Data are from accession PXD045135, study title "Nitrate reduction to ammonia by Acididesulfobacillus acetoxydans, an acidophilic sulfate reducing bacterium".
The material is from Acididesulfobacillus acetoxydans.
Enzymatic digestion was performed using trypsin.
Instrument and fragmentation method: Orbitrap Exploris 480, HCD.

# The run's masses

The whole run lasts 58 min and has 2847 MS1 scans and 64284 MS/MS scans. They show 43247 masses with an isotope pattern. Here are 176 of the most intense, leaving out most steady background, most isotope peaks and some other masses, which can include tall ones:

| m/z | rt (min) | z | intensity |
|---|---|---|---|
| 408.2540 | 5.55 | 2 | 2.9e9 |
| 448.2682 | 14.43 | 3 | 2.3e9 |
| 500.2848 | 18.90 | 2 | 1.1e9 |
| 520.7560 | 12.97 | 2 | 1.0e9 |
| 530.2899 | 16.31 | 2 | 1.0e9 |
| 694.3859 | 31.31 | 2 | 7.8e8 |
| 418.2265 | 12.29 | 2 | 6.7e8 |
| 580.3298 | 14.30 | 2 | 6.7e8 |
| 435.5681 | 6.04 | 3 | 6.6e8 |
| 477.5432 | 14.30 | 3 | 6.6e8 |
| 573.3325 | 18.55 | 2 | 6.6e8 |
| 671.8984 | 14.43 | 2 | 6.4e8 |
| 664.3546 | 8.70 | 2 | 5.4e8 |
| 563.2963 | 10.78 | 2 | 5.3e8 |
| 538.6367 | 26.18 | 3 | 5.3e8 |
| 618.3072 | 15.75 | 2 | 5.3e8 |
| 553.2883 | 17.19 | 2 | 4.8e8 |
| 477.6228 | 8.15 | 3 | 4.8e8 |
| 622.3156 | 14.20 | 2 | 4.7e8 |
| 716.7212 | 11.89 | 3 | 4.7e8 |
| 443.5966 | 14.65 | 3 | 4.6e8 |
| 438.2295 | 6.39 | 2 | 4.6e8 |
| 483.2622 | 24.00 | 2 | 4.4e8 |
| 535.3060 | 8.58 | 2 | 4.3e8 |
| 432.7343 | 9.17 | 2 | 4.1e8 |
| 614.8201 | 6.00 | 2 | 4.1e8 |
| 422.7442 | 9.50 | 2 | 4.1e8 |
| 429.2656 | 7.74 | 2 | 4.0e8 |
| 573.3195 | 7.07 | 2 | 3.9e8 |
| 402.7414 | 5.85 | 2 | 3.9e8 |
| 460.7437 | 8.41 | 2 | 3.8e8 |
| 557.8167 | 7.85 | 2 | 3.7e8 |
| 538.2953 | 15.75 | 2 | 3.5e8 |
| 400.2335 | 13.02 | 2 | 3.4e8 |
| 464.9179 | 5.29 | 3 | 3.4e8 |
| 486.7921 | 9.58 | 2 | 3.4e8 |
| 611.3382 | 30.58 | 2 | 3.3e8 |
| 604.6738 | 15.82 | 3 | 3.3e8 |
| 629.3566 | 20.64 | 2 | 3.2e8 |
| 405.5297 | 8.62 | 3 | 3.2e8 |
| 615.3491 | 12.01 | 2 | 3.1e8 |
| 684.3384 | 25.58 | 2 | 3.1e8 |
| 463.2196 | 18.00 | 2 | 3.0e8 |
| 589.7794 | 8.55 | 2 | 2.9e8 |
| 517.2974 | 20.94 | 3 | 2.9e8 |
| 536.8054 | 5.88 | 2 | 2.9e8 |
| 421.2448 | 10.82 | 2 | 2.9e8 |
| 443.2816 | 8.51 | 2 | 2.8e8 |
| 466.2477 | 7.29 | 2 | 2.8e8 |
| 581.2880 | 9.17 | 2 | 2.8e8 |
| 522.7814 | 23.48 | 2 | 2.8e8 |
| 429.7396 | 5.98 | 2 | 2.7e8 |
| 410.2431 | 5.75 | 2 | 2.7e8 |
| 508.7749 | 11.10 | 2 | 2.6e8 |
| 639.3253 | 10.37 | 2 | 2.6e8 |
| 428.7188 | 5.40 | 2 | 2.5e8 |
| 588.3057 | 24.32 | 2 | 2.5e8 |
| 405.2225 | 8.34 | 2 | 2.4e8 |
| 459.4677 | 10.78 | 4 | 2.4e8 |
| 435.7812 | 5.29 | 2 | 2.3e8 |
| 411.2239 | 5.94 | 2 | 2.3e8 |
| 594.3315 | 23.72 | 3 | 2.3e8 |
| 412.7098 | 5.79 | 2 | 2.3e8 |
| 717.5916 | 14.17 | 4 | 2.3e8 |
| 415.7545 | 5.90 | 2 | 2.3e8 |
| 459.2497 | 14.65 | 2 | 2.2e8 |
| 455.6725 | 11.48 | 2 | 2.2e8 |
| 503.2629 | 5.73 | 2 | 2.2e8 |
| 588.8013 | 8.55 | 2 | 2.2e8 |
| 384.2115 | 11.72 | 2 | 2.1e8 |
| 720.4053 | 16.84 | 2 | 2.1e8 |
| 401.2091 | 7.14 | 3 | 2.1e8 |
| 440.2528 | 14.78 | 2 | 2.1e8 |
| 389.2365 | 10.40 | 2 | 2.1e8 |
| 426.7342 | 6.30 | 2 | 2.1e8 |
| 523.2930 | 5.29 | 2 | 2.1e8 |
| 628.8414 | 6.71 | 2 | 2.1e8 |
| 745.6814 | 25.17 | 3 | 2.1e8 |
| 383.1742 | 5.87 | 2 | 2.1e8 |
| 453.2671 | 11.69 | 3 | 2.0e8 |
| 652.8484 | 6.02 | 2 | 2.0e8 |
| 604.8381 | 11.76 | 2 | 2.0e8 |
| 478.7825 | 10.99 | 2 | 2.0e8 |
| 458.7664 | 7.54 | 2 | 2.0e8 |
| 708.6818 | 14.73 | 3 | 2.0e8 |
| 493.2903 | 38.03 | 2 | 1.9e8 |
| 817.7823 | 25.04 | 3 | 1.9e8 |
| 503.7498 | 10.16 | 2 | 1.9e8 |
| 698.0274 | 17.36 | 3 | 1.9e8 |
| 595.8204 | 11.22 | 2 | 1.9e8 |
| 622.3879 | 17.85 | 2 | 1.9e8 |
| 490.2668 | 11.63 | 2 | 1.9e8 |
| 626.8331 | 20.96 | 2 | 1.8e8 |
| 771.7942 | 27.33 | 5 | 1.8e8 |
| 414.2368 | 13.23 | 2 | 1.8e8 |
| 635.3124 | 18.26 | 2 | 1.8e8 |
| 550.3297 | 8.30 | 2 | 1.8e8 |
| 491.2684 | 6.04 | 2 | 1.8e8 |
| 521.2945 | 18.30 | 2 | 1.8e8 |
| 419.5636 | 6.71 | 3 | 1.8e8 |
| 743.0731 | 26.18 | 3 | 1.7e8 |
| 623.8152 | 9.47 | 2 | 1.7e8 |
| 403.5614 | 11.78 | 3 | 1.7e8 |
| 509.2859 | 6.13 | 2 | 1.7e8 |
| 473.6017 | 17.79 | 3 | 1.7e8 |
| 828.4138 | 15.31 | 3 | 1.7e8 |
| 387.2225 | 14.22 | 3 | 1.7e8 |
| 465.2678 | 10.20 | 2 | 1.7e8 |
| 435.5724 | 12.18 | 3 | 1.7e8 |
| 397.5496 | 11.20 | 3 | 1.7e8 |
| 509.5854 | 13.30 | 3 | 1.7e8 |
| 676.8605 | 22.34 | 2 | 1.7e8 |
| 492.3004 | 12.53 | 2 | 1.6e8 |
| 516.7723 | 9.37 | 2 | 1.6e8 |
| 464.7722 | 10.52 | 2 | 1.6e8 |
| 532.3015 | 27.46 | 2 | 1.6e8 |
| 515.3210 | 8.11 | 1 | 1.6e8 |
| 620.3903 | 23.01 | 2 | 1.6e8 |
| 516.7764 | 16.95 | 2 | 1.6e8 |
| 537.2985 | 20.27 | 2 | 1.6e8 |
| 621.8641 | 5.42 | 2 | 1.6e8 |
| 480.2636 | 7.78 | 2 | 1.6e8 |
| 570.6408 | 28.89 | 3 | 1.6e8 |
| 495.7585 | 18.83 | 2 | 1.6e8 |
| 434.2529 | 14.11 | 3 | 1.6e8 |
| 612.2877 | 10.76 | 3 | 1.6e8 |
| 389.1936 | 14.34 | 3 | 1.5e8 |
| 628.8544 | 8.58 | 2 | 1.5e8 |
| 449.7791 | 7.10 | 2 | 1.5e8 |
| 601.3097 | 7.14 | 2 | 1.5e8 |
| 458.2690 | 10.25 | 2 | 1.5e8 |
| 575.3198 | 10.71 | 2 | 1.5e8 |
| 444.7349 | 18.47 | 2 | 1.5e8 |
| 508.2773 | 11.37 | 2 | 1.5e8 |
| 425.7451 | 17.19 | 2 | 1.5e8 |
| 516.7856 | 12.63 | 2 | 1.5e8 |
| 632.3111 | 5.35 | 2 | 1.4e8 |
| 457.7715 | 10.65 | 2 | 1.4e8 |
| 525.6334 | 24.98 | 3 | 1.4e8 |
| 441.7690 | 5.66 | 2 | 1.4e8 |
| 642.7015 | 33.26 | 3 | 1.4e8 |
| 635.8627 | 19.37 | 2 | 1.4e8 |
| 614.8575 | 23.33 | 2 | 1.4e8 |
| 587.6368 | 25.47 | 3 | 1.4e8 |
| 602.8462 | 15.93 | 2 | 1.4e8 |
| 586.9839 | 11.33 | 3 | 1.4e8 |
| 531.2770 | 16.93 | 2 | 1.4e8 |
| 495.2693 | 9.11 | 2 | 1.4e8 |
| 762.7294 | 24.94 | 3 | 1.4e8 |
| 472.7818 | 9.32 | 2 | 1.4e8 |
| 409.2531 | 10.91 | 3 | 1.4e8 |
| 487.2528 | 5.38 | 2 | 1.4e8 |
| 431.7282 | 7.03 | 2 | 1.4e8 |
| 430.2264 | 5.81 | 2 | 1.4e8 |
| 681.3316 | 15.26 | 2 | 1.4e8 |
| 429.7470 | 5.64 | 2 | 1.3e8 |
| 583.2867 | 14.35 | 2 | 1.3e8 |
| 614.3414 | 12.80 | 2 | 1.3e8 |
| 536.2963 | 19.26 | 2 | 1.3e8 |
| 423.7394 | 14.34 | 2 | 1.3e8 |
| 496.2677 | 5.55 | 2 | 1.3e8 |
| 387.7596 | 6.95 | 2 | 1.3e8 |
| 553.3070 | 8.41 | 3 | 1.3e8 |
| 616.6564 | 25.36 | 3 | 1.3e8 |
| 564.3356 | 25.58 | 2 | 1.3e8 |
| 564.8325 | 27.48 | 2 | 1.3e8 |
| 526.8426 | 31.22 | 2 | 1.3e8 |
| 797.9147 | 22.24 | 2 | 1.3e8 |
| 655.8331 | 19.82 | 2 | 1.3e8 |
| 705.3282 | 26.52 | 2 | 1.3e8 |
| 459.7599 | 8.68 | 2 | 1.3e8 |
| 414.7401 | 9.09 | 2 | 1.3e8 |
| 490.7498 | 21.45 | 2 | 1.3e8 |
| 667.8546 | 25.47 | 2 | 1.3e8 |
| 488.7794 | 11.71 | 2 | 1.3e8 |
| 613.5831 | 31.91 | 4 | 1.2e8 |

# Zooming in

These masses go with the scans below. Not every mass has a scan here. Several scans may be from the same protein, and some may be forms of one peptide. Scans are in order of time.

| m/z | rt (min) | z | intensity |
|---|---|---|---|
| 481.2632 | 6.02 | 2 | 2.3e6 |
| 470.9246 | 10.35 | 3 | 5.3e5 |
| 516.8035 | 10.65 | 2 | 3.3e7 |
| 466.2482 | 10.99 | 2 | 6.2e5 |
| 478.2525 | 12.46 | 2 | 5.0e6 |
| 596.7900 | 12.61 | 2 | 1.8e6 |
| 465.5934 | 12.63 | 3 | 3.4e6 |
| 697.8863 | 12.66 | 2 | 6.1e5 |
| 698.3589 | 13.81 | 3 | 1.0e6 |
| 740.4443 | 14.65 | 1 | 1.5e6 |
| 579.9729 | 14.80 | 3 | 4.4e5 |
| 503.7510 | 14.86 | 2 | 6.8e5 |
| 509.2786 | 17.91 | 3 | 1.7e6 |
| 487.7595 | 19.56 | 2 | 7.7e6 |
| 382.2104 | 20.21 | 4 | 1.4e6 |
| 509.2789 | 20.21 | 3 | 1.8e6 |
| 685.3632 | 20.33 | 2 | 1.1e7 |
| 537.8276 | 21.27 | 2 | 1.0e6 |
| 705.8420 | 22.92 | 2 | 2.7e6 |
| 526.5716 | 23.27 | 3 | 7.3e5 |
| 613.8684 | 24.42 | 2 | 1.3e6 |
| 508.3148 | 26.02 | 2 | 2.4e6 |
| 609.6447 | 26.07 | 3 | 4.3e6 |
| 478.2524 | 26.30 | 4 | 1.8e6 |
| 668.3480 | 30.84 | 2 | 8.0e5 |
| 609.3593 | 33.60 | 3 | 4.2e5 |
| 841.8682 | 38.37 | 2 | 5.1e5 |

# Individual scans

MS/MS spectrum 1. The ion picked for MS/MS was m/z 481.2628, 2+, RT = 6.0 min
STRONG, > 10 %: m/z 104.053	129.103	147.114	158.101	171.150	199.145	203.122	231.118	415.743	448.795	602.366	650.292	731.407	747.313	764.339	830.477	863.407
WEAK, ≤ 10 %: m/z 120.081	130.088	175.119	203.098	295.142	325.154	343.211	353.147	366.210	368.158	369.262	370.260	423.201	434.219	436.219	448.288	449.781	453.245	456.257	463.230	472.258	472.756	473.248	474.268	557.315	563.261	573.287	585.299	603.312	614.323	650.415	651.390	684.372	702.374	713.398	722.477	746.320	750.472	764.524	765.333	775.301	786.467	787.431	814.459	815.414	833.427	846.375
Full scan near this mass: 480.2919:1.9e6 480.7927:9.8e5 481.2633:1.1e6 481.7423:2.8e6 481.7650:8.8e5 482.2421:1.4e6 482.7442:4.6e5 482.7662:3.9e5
Top candidate: MVEGRIEK - very strong
Protein: Elongation factor Ts (tsf, A0A8S0WQD7)
Assignments:
104.053 → imm M
129.103 → y1-H2O
130.088 → y1-NH3
147.114 → y1
203.122 → a2
231.118 → b2
366.210 → y6++
415.743 → y7++
456.257 → EGRI internal
472.258 → precursor-H2O++
573.287 → b5
602.366 → y5
713.398 → y6-H2O
731.407 → y6
815.414 → b7
830.477 → y7
Apparently also in the isolation window: VVNSEQMR, 2+, precursor 481.74. Ions: y1 175.119, b2 199.145, y3 434.219, y4 563.261, y6 764.339, y7 863.407

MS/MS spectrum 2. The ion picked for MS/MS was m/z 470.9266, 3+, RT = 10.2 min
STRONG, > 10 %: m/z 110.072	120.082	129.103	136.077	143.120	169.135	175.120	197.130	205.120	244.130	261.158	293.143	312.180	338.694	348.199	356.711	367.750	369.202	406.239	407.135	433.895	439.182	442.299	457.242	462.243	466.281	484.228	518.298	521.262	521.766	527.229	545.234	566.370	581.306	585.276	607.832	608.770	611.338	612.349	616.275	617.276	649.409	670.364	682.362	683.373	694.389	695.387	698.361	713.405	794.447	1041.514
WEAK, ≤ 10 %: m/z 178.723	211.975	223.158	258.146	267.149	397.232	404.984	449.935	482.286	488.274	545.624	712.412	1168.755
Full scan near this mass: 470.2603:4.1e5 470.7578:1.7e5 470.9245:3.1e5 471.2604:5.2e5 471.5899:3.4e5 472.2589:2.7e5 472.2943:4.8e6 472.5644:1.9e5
Top candidate: AGIKPVM[Oxidation]ITGDHR - very strong
Protein: P-type Ca(2+) transporter (DEACI_0138, A0A8S0W547)
Assignments:
110.072 → imm H
175.120 → y1
293.143 → y5++
312.180 → y2
348.199 → b7-H2O++
484.228 → y4
521.262 → y9++
521.766 → y9++ M+1
566.370 → b6
585.276 → y5
649.409 → b7-CH4SO
670.364 → y12++
698.361 → y6
713.405 → b7
1041.514 → y9
Apparently also in the isolation window: RDGDTAVIDYRK, 3+, precursor 470.25. Ions: y3 466.281, b5 545.234, y4 581.306, b6 616.275, y5 694.389

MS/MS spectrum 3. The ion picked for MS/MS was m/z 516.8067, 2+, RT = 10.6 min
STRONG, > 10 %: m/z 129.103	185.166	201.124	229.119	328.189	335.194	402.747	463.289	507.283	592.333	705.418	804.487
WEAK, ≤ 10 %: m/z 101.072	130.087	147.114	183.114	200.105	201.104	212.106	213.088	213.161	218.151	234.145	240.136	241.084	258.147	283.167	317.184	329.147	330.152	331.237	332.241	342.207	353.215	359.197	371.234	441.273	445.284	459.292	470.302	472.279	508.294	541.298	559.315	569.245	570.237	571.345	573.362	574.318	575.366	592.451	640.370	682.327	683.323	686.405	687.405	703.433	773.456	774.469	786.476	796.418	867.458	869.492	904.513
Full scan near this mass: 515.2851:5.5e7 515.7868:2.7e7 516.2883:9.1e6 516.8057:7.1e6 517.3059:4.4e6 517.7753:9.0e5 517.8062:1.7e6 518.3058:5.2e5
Top candidate: DLVLEKTSK - very strong
Protein: Elongation factor Ts (tsf, A0A8S0WQD7)
Assignments:
129.103 → y1-H2O
130.087 → y1-NH3
147.114 → y1
185.166 → LV-CO internal
201.124 → a2
213.161 → LV internal
229.119 → b2
234.145 → y2
240.136 → EK-H2O internal
258.147 → EK internal
317.184 → y3-H2O
328.189 → b3
335.194 → y3
342.207 → VLE internal
353.215 → y6++
359.197 → EKT internal
371.234 → LEK internal
402.747 → y7++
441.273 → b4
445.284 → y4-H2O
459.292 → y8++
463.289 → y4
470.302 → VLEK internal
472.279 → LEKT internal
508.294 → precursor-NH3++
574.318 → y5-H2O
592.333 → y5
687.405 → y6-H2O
705.418 → y6
786.476 → y7-H2O
804.487 → y7

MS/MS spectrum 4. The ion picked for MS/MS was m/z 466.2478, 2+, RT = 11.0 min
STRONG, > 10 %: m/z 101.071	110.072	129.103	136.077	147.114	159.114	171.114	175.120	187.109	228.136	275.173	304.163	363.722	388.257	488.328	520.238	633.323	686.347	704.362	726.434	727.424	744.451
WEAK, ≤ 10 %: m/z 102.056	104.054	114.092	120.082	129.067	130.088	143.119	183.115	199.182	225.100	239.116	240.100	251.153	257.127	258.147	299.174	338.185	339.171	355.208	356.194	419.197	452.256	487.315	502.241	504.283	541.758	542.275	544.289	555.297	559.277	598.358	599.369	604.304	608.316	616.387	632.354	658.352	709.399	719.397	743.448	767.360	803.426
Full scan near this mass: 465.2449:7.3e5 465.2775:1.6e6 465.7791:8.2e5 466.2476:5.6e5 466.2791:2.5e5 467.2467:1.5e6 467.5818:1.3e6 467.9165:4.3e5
Top candidate: GAVALTDER - very strong
Protein: P-type Ca(2+) transporter (DEACI_0138, A0A8S0W547)
Assignments:
101.071 → a2
102.056 → imm E
129.067 → b2
175.120 → y1
228.136 → b3
299.174 → b4
304.163 → y2
520.238 → y4
633.323 → y5
686.347 → y6-H2O
704.362 → y6
803.426 → y7

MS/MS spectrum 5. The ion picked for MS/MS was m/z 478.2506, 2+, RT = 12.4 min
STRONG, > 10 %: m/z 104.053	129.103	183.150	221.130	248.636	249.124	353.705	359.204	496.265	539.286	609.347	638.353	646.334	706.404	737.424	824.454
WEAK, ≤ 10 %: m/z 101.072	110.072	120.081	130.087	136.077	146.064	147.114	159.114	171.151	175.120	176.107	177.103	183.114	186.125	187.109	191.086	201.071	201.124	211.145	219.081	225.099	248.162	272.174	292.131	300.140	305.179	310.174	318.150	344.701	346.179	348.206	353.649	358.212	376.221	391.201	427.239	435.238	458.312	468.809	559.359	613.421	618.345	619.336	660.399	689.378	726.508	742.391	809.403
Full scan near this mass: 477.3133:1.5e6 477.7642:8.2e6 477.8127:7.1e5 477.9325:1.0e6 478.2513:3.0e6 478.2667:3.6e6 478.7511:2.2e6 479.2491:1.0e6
Top candidate: MSVVYQTK - very strong
Protein: P-type Ca(2+) transporter (DEACI_0138, A0A8S0W547)
Assignments:
101.072 → imm Q
104.053 → imm M
129.103 → y1-H2O
130.087 → y1-NH3
136.077 → imm Y
147.114 → y1
191.086 → a2
201.071 → b2-H2O
219.081 → b2
248.162 → y2
300.140 → b3-H2O
318.150 → b3
358.212 → y3-H2O
376.221 → y3
391.201 → VYQ internal
539.286 → y4
638.353 → y5
737.424 → y6
824.454 → y7
Apparently also in the isolation window: TFPLHSPR, 2+, precursor 477.76. Ions: y1 175.120, b2 249.124, y2 272.174, b3 346.179, y3 359.204, y4 496.265, y5 609.347, y6 706.404

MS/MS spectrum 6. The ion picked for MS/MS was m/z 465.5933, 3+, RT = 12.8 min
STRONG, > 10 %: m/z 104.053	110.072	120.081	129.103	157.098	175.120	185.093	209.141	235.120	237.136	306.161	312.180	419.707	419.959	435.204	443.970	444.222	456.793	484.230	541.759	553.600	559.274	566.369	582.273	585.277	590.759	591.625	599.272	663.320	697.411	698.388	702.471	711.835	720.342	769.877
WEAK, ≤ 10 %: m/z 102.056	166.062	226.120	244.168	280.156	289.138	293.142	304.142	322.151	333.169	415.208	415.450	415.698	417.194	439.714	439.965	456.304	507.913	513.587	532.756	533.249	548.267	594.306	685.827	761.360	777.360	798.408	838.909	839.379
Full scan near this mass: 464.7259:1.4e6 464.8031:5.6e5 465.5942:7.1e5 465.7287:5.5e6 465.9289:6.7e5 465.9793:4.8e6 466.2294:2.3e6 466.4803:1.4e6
Compared with scan 2, this peptide measures about 16.00 Da lighter. Shared peaks include scan 2's b6, y1, y2, y4, y5 and y5++. Moved by the same mass: that scan's b7 to 697.411.
Top candidate: AGIKPVMITGDHR - very strong
Protein: P-type Ca(2+) transporter (DEACI_0138, A0A8S0W547)
Assignments:
104.053 → imm M
110.072 → imm H
175.120 → y1
293.142 → y5++
312.180 → y2
415.208 → y7++
484.230 → y4
566.369 → b6
585.277 → y5
697.411 → b7
Apparently also in the isolation window: SPHVNKDSREQFEMR, 4+, precursor 465.73. Ions: b2 185.093, y2 306.161, b3 322.151, y3 435.204, y4 582.273, y6 839.379

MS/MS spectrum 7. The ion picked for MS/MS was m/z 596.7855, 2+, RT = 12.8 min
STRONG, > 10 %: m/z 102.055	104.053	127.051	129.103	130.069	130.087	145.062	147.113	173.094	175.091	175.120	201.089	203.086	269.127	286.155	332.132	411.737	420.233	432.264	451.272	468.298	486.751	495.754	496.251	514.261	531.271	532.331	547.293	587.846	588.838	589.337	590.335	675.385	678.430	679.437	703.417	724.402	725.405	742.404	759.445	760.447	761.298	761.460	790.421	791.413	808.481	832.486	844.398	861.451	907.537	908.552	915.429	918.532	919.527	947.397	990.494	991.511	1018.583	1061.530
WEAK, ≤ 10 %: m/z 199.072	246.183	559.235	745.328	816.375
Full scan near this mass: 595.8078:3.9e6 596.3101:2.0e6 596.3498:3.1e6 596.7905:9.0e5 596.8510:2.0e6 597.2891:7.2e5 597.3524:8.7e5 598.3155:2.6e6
Top candidate: MAEADKDWVK - strong
Protein: Arsenite methyltransferase (DEACI_2790, A0A8S0Y0Q8)
Assignments:
102.055 → imm E
104.053 → imm M
129.103 → y1-H2O
130.087 → y1-NH3
147.113 → y1
175.091 → a2
203.086 → b2
246.183 → y2
332.132 → b3
432.264 → y3
486.751 → y8-H2O++
495.754 → y8++
496.251 → y8++ M+1
531.271 → y9++
547.293 → y4
675.385 → y5
790.421 → y6
861.451 → y7
947.397 → b8
990.494 → y8
1061.530 → y9
Apparently also in the isolation window: ERVEPLPPVR, 2+, precursor 596.35. Ions: y1 175.120, b2 286.155, y4 468.298, b4 514.261, y6 678.430, b6 724.402

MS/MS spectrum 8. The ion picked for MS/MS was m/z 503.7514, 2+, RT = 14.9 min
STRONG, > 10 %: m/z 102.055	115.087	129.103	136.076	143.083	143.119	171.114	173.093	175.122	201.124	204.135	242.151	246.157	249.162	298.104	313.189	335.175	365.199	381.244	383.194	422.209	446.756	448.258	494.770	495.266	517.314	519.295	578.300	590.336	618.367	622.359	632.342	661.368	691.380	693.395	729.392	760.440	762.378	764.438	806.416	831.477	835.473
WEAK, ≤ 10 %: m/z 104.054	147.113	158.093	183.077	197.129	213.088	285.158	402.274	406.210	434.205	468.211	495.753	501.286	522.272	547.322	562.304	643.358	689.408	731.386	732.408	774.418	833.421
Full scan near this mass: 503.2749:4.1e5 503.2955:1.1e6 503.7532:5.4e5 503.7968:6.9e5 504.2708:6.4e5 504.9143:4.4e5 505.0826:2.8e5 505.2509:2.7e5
Top candidate: EADIGVSMGK - very strong
Protein: P-type Ca(2+) transporter (DEACI_0138, A0A8S0W547)
Assignments:
102.055 → a1
104.054 → imm M
129.103 → y1-H2O
147.113 → y1
173.093 → a2
183.077 → b2-H2O
204.135 → y2
298.104 → b3-H2O
335.175 → y3
422.209 → y4
468.211 → b5-H2O
578.300 → y6
691.380 → y7
806.416 → y8
Apparently also in the isolation window: AVAAAGYKVVG, 2+, precursor 503.29. Ions: b2 171.114, b3 242.151, b4 313.189, y4 402.274, y6 622.359, y7 693.395, b8 732.408, y8 764.438, b9 831.477, y9 835.473

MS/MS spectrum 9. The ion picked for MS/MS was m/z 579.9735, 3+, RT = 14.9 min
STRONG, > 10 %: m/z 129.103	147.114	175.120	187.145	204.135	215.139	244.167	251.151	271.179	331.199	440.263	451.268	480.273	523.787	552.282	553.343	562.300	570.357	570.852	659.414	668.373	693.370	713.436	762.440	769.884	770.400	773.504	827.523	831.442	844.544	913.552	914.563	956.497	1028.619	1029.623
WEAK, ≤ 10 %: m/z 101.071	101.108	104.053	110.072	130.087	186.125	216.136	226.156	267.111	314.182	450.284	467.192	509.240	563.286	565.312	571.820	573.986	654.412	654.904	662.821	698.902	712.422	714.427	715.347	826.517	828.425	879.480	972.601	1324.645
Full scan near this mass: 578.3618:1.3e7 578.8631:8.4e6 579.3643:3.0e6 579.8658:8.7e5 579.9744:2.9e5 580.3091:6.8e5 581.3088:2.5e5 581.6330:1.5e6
Top candidate: AKTIMGEQSVQDFRK - strong
Protein: Arsenite methyltransferase (DEACI_2790, A0A8S0Y0Q8)
Assignments:
101.071 → imm Q
101.108 → imm K
104.053 → imm M
129.103 → y1-H2O
130.087 → y1-NH3
147.114 → y1
450.284 → y3
565.312 → y4
662.821 → y11++
693.370 → y5
769.884 → y13++
879.480 → y7
1324.645 → y11

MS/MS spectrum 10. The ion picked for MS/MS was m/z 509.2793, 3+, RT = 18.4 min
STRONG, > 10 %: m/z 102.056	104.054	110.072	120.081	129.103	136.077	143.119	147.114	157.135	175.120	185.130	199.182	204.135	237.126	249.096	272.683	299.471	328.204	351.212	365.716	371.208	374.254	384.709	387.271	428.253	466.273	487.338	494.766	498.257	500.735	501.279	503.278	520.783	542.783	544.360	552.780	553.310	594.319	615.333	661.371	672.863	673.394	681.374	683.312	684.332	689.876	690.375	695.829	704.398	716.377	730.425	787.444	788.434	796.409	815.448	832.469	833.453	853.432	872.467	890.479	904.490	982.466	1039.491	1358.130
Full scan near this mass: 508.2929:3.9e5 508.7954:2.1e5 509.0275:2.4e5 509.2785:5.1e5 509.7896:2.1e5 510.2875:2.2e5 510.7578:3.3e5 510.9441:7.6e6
Top candidate: FSRYELGEGLAKR - very strong
Protein: Elongation factor Ts (tsf, A0A8S0WQD7)
Assignments:
102.056 → imm E
120.081 → imm F
136.077 → imm Y
175.120 → y1
272.683 → y5++
328.204 → y6-H2O++
365.716 → y7++
374.254 → y3
487.338 → y4
503.278 → precursor-H2O+++
544.360 → y5
683.312 → b5
689.876 → y12++
730.425 → y7
796.409 → b6
853.432 → b7
982.466 → b8
1039.491 → b9

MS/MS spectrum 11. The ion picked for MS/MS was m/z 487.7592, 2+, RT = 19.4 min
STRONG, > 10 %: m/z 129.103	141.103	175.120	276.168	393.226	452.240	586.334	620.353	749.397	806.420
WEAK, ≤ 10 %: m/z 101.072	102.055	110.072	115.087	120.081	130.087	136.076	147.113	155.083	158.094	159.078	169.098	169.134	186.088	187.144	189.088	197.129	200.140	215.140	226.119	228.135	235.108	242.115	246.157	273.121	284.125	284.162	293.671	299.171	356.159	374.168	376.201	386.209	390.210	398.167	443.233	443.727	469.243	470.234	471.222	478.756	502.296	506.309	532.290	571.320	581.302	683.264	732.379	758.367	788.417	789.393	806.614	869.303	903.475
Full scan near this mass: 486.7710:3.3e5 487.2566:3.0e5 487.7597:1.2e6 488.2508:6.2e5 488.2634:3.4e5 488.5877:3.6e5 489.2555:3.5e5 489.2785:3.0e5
Top candidate: APGENIFAR - very strong
Protein: P-type Ca(2+) transporter (DEACI_0138, A0A8S0W547)
Assignments:
102.055 → imm E
120.081 → imm F
141.103 → a2
155.083 → PG internal
158.094 → y1-NH3
169.098 → b2
175.120 → y1
200.140 → NI-CO internal
226.119 → b3
228.135 → NI internal
246.157 → y2
284.125 → PGE internal
376.201 → y3-NH3
393.226 → y3
398.167 → PGEN internal
443.233 → y8-H2O++
443.727 → y8-NH3++
452.240 → y8++
478.756 → precursor-H2O++
506.309 → y4
620.353 → y5
749.397 → y6
789.393 → y7-NH3
806.420 → y7
903.475 → y8

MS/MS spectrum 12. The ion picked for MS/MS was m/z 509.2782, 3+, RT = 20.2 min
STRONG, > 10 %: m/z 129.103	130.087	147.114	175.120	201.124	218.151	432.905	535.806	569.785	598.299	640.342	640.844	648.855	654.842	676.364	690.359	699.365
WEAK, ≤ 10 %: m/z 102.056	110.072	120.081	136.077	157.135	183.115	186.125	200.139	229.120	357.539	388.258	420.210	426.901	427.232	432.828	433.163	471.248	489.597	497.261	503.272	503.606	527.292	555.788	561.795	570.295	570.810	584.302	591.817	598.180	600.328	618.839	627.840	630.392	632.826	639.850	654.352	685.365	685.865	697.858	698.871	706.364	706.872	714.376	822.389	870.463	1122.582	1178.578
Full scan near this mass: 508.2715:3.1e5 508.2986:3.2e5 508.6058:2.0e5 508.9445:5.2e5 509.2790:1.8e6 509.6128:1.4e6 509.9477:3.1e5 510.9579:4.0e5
Top candidate: RFSRYELGEGLAK - very strong
Protein: Elongation factor Ts (tsf, A0A8S0WQD7)
Assignments:
102.056 → imm E
120.081 → imm F
129.103 → y1-H2O
130.087 → y1-NH3
136.077 → imm Y
147.114 → y1
200.139 → y2-H2O
201.124 → y2-NH3
218.151 → y2
388.258 → y4
420.210 → b6++
503.272 → precursor-H2O+++
503.606 → precursor-NH3+++
569.785 → b9++
598.299 → b10++
654.842 → b11++
676.364 → y12-H2O++
685.365 → y12++
685.865 → y12++ M+1
690.359 → b12++
822.389 → b6-NH3
1178.578 → b10-NH3

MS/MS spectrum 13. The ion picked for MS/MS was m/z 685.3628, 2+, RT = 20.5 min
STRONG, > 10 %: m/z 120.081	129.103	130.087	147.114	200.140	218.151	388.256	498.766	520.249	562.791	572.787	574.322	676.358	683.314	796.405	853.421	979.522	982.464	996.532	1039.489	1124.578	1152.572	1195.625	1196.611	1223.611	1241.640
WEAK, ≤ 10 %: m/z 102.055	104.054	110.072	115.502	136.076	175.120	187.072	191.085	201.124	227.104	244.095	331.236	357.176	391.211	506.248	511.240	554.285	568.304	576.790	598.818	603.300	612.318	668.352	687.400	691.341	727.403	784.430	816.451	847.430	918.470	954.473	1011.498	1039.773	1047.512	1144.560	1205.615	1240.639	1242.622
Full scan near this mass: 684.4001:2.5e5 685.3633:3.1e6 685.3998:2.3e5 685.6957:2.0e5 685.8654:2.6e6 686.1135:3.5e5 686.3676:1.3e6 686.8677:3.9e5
Against scan 12, this peptide measures about 156.10 Da lighter. The peaks in common include that scan's y1, y2 and y4. Shifted by that mass, divided by the ion's charge: scan 12's b10++ to 520.249 (b9++ here), b11++ to 576.790 (b10++ here).
Top candidate: FSRYELGEGLAK - very strong
Protein: Elongation factor Ts (tsf, A0A8S0WQD7)
Assignments:
102.055 → imm E
120.081 → imm F
129.103 → y1-H2O
130.087 → y1-NH3
136.076 → imm Y
147.114 → y1
187.072 → GE internal
200.140 → y2-H2O
201.124 → y2-NH3
218.151 → y2
244.095 → GEG internal
331.236 → y3
357.176 → LGEG internal
388.256 → y4
391.211 → b3
511.240 → b9-H2O++
520.249 → b9++
568.304 → y10++
574.322 → y6
576.790 → b10++
603.300 → b11-H2O++
676.358 → precursor-H2O++
683.314 → b5
687.400 → y7
796.405 → b6
816.451 → y8
853.421 → b7
954.473 → a8
979.522 → y9
982.464 → b8
1011.498 → a9
1039.489 → b9
1124.578 → a10
1152.572 → b10
1205.615 → b11-H2O
1223.611 → b11
Apparently also in the isolation window: LLPEAGVSVGESGR, 2+, precursor 685.87. Ions: y1 175.120, y7 691.341, y9 847.430, y10 918.470, y11 1047.512, y12 1144.560

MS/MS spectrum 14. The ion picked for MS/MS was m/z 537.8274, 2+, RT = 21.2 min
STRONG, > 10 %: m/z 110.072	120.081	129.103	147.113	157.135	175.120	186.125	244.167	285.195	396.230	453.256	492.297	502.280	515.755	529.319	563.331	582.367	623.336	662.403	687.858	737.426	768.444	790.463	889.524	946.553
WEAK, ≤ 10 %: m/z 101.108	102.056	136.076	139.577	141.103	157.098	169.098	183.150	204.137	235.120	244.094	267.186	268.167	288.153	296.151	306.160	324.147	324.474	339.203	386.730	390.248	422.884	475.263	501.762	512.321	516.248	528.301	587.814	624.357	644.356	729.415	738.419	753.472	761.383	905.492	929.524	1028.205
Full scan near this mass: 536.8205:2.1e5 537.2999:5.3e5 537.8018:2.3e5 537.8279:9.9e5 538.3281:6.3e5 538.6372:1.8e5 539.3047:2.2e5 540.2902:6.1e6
Top candidate: KGVQVAGLFR - very strong
Protein: P-type Ca(2+) transporter (DEACI_0138, A0A8S0W547)
Assignments:
101.108 → a1
120.081 → imm F
129.103 → GV-CO internal
157.098 → GV internal
169.098 → b2-NH3
175.120 → y1
186.125 → b2
267.186 → b3-H2O
268.167 → b3-NH3
285.195 → b3
396.230 → b4-NH3
475.263 → y4-NH3
492.297 → y4
512.321 → b5
529.319 → precursor-NH3++
563.331 → y5
662.403 → y6
753.472 → b8
790.463 → y7
889.524 → y8
929.524 → y9-NH3
946.553 → y9

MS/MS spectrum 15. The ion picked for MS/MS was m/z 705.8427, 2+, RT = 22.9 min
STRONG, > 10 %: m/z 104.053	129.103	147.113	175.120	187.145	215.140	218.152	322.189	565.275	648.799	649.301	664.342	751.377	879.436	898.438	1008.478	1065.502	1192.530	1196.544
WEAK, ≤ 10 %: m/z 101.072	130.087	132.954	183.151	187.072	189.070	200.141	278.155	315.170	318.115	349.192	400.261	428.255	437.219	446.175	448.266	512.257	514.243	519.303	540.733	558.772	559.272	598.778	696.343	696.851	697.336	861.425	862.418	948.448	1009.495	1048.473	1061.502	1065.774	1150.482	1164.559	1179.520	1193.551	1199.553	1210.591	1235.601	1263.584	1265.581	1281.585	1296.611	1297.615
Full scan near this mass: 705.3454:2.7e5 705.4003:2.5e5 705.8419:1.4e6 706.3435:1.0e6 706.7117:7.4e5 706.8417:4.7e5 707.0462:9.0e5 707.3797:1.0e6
Top candidate: TIMGEQSVQDFR - very strong
Protein: Arsenite methyltransferase (DEACI_2790, A0A8S0Y0Q8)
Assignments:
101.072 → imm Q
104.053 → imm M
175.120 → y1
187.072 → GE internal
187.145 → a2
189.070 → MG internal
215.140 → b2
315.170 → QSV internal
318.115 → MGE internal
322.189 → y2
437.219 → y3
446.175 → MGEQ internal
565.275 → y4
598.778 → y10++
664.342 → y5
751.377 → y6
861.425 → y7-H2O
862.418 → y7-NH3
879.436 → y7
1008.478 → y8
1048.473 → y9-NH3
1065.502 → y9
1179.520 → y10-NH3
1196.544 → y10

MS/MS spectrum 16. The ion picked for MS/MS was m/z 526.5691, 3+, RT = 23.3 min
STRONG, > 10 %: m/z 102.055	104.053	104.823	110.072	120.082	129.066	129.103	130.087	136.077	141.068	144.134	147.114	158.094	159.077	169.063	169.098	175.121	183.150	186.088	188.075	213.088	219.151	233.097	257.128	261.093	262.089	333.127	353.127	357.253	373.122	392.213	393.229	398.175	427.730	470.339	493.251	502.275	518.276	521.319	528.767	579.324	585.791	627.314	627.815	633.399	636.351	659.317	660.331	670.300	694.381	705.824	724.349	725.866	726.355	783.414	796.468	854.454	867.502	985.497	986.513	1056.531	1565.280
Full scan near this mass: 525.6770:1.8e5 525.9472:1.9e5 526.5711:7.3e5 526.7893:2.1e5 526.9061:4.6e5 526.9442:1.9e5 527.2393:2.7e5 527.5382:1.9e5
Top candidate: MEM[Oxidation]NAMAFDKFAR - very strong
Protein: Arsenite methyltransferase (DEACI_2790, A0A8S0Y0Q8)
Assignments:
102.055 → imm E
104.053 → imm M
120.082 → imm F
158.094 → y1-NH3
175.121 → y1
233.097 → a2
261.093 → b2
392.213 → y6++
393.229 → y3
427.730 → y7++
493.251 → y8++
521.319 → y4
528.767 → y9++
585.791 → y10++
627.314 → y11-CH4SO++
627.815 → y11-CH4SO++ M+1
636.351 → y5
659.317 → y11++
783.414 → y6
854.454 → y7
985.497 → y8
1056.531 → y9
Apparently also in the isolation window: GQAYYIPIK, 2+, precursor 526.80. Ions: y1 147.114, b2 186.088, b3 257.128, y3 357.253, y4 470.339, y5 633.399, y6 796.468, y7 867.502

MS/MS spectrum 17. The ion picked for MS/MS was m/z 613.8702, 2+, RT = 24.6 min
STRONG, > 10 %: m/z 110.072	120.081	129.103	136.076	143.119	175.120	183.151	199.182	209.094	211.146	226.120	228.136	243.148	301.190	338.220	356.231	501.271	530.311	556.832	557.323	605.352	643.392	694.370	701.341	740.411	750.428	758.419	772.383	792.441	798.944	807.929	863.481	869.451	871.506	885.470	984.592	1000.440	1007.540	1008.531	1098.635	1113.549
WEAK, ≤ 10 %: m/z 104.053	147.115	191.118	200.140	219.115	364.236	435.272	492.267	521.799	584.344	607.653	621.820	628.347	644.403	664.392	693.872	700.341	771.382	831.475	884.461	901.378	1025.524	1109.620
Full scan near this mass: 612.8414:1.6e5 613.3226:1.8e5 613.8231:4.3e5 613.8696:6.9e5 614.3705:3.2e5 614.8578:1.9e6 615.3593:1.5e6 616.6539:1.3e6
Top candidate: KNIIDLGLNAR - very strong
Protein: Arsenite methyltransferase (DEACI_2790, A0A8S0Y0Q8)
Assignments:
175.120 → y1
226.120 → b2-NH3
243.148 → b2
338.220 → b3-H2O
356.231 → b3
530.311 → y5
584.344 → b5
605.352 → precursor-NH3++
643.392 → y6
740.411 → y7-H2O
758.419 → y7
871.506 → y8
984.592 → y9
1098.635 → y10

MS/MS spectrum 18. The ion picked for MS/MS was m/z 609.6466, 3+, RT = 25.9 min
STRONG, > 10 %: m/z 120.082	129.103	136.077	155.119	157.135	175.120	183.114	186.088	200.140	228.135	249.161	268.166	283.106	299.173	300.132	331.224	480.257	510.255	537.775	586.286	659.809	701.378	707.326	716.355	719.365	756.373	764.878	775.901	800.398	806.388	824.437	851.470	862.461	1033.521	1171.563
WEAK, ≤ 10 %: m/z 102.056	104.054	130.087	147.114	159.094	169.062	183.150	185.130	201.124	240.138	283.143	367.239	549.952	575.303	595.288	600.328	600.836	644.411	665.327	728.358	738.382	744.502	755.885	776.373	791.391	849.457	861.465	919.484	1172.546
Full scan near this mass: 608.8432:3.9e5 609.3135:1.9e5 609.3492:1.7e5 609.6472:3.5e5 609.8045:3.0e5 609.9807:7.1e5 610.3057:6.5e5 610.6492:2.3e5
Top candidate: NIAPLEDDLTPMADRR - very strong
Protein: P-type Ca(2+) transporter (DEACI_0138, A0A8S0W547)
Assignments:
102.056 → imm E
104.054 → imm M
157.135 → IA-CO internal
175.120 → y1
185.130 → IA internal
200.140 → a2
228.135 → b2
299.173 → b3
331.224 → y2
480.257 → y8++
510.255 → y13+++
537.775 → y9++
586.286 → y10-H2O++
595.288 → y10++
659.809 → y11++
716.355 → y12++
728.358 → y6-NH3
756.373 → y13-NH3++
764.878 → y13++
791.391 → y14-H2O++
800.398 → y14++
1171.563 → y10-H2O
1172.546 → y10-NH3
Apparently also in the isolation window: GQNIVEMNWK, 2+, precursor 609.80. Ions: y1 147.114, b2 186.088, b3 300.132, y5 707.326, y6 806.388, y8 1033.521

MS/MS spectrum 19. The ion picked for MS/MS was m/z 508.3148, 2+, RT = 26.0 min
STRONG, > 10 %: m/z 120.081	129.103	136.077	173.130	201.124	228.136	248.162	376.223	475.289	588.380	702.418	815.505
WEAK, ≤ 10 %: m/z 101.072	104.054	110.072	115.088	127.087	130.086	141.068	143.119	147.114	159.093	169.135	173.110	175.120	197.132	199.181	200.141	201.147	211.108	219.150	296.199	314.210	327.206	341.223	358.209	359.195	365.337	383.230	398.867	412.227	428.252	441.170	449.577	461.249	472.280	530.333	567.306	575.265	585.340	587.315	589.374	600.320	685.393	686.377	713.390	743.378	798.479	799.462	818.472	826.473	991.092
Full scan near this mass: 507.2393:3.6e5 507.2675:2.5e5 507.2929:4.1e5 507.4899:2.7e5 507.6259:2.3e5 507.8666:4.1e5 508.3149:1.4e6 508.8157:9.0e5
Top candidate: SLLNIVQTK - very strong
Protein: siroheme decarboxylase (DEACI_2422, A0A8S0WP75)
Assignments:
101.072 → imm Q
129.103 → y1-H2O
130.086 → y1-NH3
147.114 → y1
173.130 → a2
200.141 → LN-CO internal
201.124 → b2
228.136 → LN internal
248.162 → y2
296.199 → b3-H2O
314.210 → b3
327.206 → NIV internal
341.223 → LLN internal
358.209 → y3-H2O
359.195 → y3-NH3
376.223 → y3
428.252 → b4
475.289 → y4
588.380 → y5
685.393 → y6-NH3
702.418 → y6
798.479 → y7-NH3
815.505 → y7

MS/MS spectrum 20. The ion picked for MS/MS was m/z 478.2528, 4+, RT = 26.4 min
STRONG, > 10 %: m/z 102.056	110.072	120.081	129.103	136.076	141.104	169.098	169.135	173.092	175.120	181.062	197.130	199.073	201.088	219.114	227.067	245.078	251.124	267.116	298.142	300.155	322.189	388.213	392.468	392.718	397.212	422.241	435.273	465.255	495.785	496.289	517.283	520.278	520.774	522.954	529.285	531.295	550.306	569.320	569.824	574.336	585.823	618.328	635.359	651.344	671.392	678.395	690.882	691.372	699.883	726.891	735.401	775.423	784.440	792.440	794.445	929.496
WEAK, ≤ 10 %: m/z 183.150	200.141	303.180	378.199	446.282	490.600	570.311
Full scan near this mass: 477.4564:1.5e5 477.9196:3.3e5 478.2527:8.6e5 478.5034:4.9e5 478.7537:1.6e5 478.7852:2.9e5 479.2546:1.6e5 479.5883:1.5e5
Top candidate: EDVPAEVLQHNKDIFR - very strong
Protein: Elongation factor Ts (tsf, A0A8S0WQD7)
Assignments:
102.056 → a1
110.072 → imm H
120.081 → imm F
141.104 → PA-CO internal
169.098 → PA internal
169.135 → VP-CO internal
173.092 → AE-CO internal
175.120 → y1
197.130 → VP internal
201.088 → AE internal
227.067 → b2-H2O
245.078 → b2
298.142 → PAE internal
300.155 → AEV internal
322.189 → y2
388.213 → y6-NH3++
392.468 → y13++++
392.718 → y13++++ M+1
397.212 → VPAE internal
435.273 → y3
465.255 → y7++
490.600 → y12+++
520.278 → y8-H2O++
520.774 → y8-NH3++
522.954 → y13+++
529.285 → y8++
550.306 → y4
585.823 → y9++
635.359 → y10++
678.395 → y5
690.882 → y11-H2O++
691.372 → y11-NH3++
699.883 → y11++
726.891 → y12-NH3++
735.401 → y12++
775.423 → y6-NH3
792.440 → y6
929.496 → y7

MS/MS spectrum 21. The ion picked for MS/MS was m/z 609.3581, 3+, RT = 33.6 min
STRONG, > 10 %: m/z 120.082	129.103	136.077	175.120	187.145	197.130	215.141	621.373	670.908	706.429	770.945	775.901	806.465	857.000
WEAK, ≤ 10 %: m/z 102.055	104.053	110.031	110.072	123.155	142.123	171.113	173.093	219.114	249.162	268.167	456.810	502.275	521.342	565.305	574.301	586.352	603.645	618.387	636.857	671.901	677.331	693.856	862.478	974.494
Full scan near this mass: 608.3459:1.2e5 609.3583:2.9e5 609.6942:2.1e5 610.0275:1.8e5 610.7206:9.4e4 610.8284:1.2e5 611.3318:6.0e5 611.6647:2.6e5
Top candidate: LTAEAVAEELGILRGKR - very strong
Protein: P-type Ca(2+) transporter (DEACI_0138, A0A8S0W547)
Assignments:
102.055 → imm E
171.113 → AV internal
173.093 → TA internal
175.120 → y1
187.145 → a2
197.130 → b2-H2O
215.141 → b2
268.167 → b3-H2O
456.810 → y8++
521.342 → y9++
621.373 → y11++
670.908 → y12++
706.429 → y13++
770.945 → y14++
806.465 → y15++
857.000 → y16++

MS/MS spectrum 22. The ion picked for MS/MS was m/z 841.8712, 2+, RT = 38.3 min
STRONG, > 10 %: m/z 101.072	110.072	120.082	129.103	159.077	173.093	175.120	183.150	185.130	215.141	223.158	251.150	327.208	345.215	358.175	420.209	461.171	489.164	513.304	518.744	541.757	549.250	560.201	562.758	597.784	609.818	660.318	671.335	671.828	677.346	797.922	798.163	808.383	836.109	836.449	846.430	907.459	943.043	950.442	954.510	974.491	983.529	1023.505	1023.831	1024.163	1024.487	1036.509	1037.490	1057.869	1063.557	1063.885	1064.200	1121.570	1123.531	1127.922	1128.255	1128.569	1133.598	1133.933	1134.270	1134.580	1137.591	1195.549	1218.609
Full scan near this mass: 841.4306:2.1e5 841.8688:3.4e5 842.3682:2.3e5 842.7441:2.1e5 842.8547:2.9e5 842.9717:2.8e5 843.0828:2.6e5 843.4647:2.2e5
Top candidate: [Gln->pyro-Glu]-QDDFASEVMKEMNR - very strong
Protein: Elongation factor Ts (tsf, A0A8S0WQD7)
Assignments:
101.072 → imm Q
120.082 → imm F
175.120 → y1
420.209 → y3
461.171 → a4
489.164 → b4
518.744 → y8++
549.250 → y4
560.201 → b5
597.784 → y10++
660.318 → y5-NH3
671.335 → y11++
677.346 → y5
808.383 → y6
907.459 → y7
1036.509 → y8
1123.531 → y9

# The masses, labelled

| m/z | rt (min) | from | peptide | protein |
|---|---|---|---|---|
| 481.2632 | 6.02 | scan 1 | MVEGRIEK | tsf |
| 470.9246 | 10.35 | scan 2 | AGIKPVM[Oxidation]ITGDHR | P-type Ca(2+) transporter (A0A8S0W547) |
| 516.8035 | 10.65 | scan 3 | DLVLEKTSK | tsf |
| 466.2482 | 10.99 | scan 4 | GAVALTDER | P-type Ca(2+) transporter (A0A8S0W547) |
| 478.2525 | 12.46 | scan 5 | MSVVYQTK | P-type Ca(2+) transporter (A0A8S0W547) |
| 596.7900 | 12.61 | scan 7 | MAEADKDWVK | Arsenite methyltransferase (A0A8S0Y0Q8) |
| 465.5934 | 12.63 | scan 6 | AGIKPVMITGDHR | P-type Ca(2+) transporter (A0A8S0W547) |
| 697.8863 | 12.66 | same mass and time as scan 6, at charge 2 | AGIKPVMITGDHR | P-type Ca(2+) transporter (A0A8S0W547) |
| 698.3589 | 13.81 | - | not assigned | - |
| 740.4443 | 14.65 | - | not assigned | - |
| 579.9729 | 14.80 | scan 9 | AKTIMGEQSVQDFRK | Arsenite methyltransferase (A0A8S0Y0Q8) |
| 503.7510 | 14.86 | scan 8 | EADIGVSMGK | P-type Ca(2+) transporter (A0A8S0W547) |
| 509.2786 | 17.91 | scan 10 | FSRYELGEGLAKR | tsf |
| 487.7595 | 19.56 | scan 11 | APGENIFAR | P-type Ca(2+) transporter (A0A8S0W547) |
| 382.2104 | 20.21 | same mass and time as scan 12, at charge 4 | RFSRYELGEGLAK | tsf |
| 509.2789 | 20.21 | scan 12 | RFSRYELGEGLAK | tsf |
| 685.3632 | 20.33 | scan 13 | FSRYELGEGLAK | tsf |
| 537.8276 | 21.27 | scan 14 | KGVQVAGLFR | P-type Ca(2+) transporter (A0A8S0W547) |
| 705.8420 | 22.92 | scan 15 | TIMGEQSVQDFR | Arsenite methyltransferase (A0A8S0Y0Q8) |
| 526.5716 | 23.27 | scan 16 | MEM[Oxidation]NAMAFDKFAR | Arsenite methyltransferase (A0A8S0Y0Q8) |
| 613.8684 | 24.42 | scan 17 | KNIIDLGLNAR | Arsenite methyltransferase (A0A8S0Y0Q8) |
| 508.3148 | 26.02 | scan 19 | SLLNIVQTK | siroheme decarboxylase (A0A8S0WP75) |
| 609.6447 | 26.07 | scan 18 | NIAPLEDDLTPMADRR | P-type Ca(2+) transporter (A0A8S0W547) |
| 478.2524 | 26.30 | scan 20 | EDVPAEVLQHNKDIFR | tsf |
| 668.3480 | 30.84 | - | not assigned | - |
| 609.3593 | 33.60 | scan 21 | LTAEAVAEELGILRGKR | P-type Ca(2+) transporter (A0A8S0W547) |
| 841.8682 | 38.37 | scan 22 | [Gln->pyro-Glu]-QDDFASEVMKEMNR | tsf |

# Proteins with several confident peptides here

- Scans 1, 3, 10, 12, 13, 20 and 22: 7 peptides of Elongation factor Ts (tsf, A0A8S0WQD7). These scans cover residues 113-128, 144-151, 173-181 and 190-217 of its 217 residues.
- Scans 2, 4, 5, 6, 8, 11, 14, 18 and 21: 8 peptides of P-type Ca(2+) transporter (DEACI_0138, A0A8S0W547). These scans cover residues 197-212, 413-422, 474-481, 507-515, 580-609, 673-682 and 784-792 of its 930 residues.
- Scans 7, 9, 15, 16 and 17: 5 peptides of Arsenite methyltransferase (DEACI_2790, A0A8S0Y0Q8). These scans cover residues 1-13, 75-85, 154-163 and 165-179 of its 209 residues.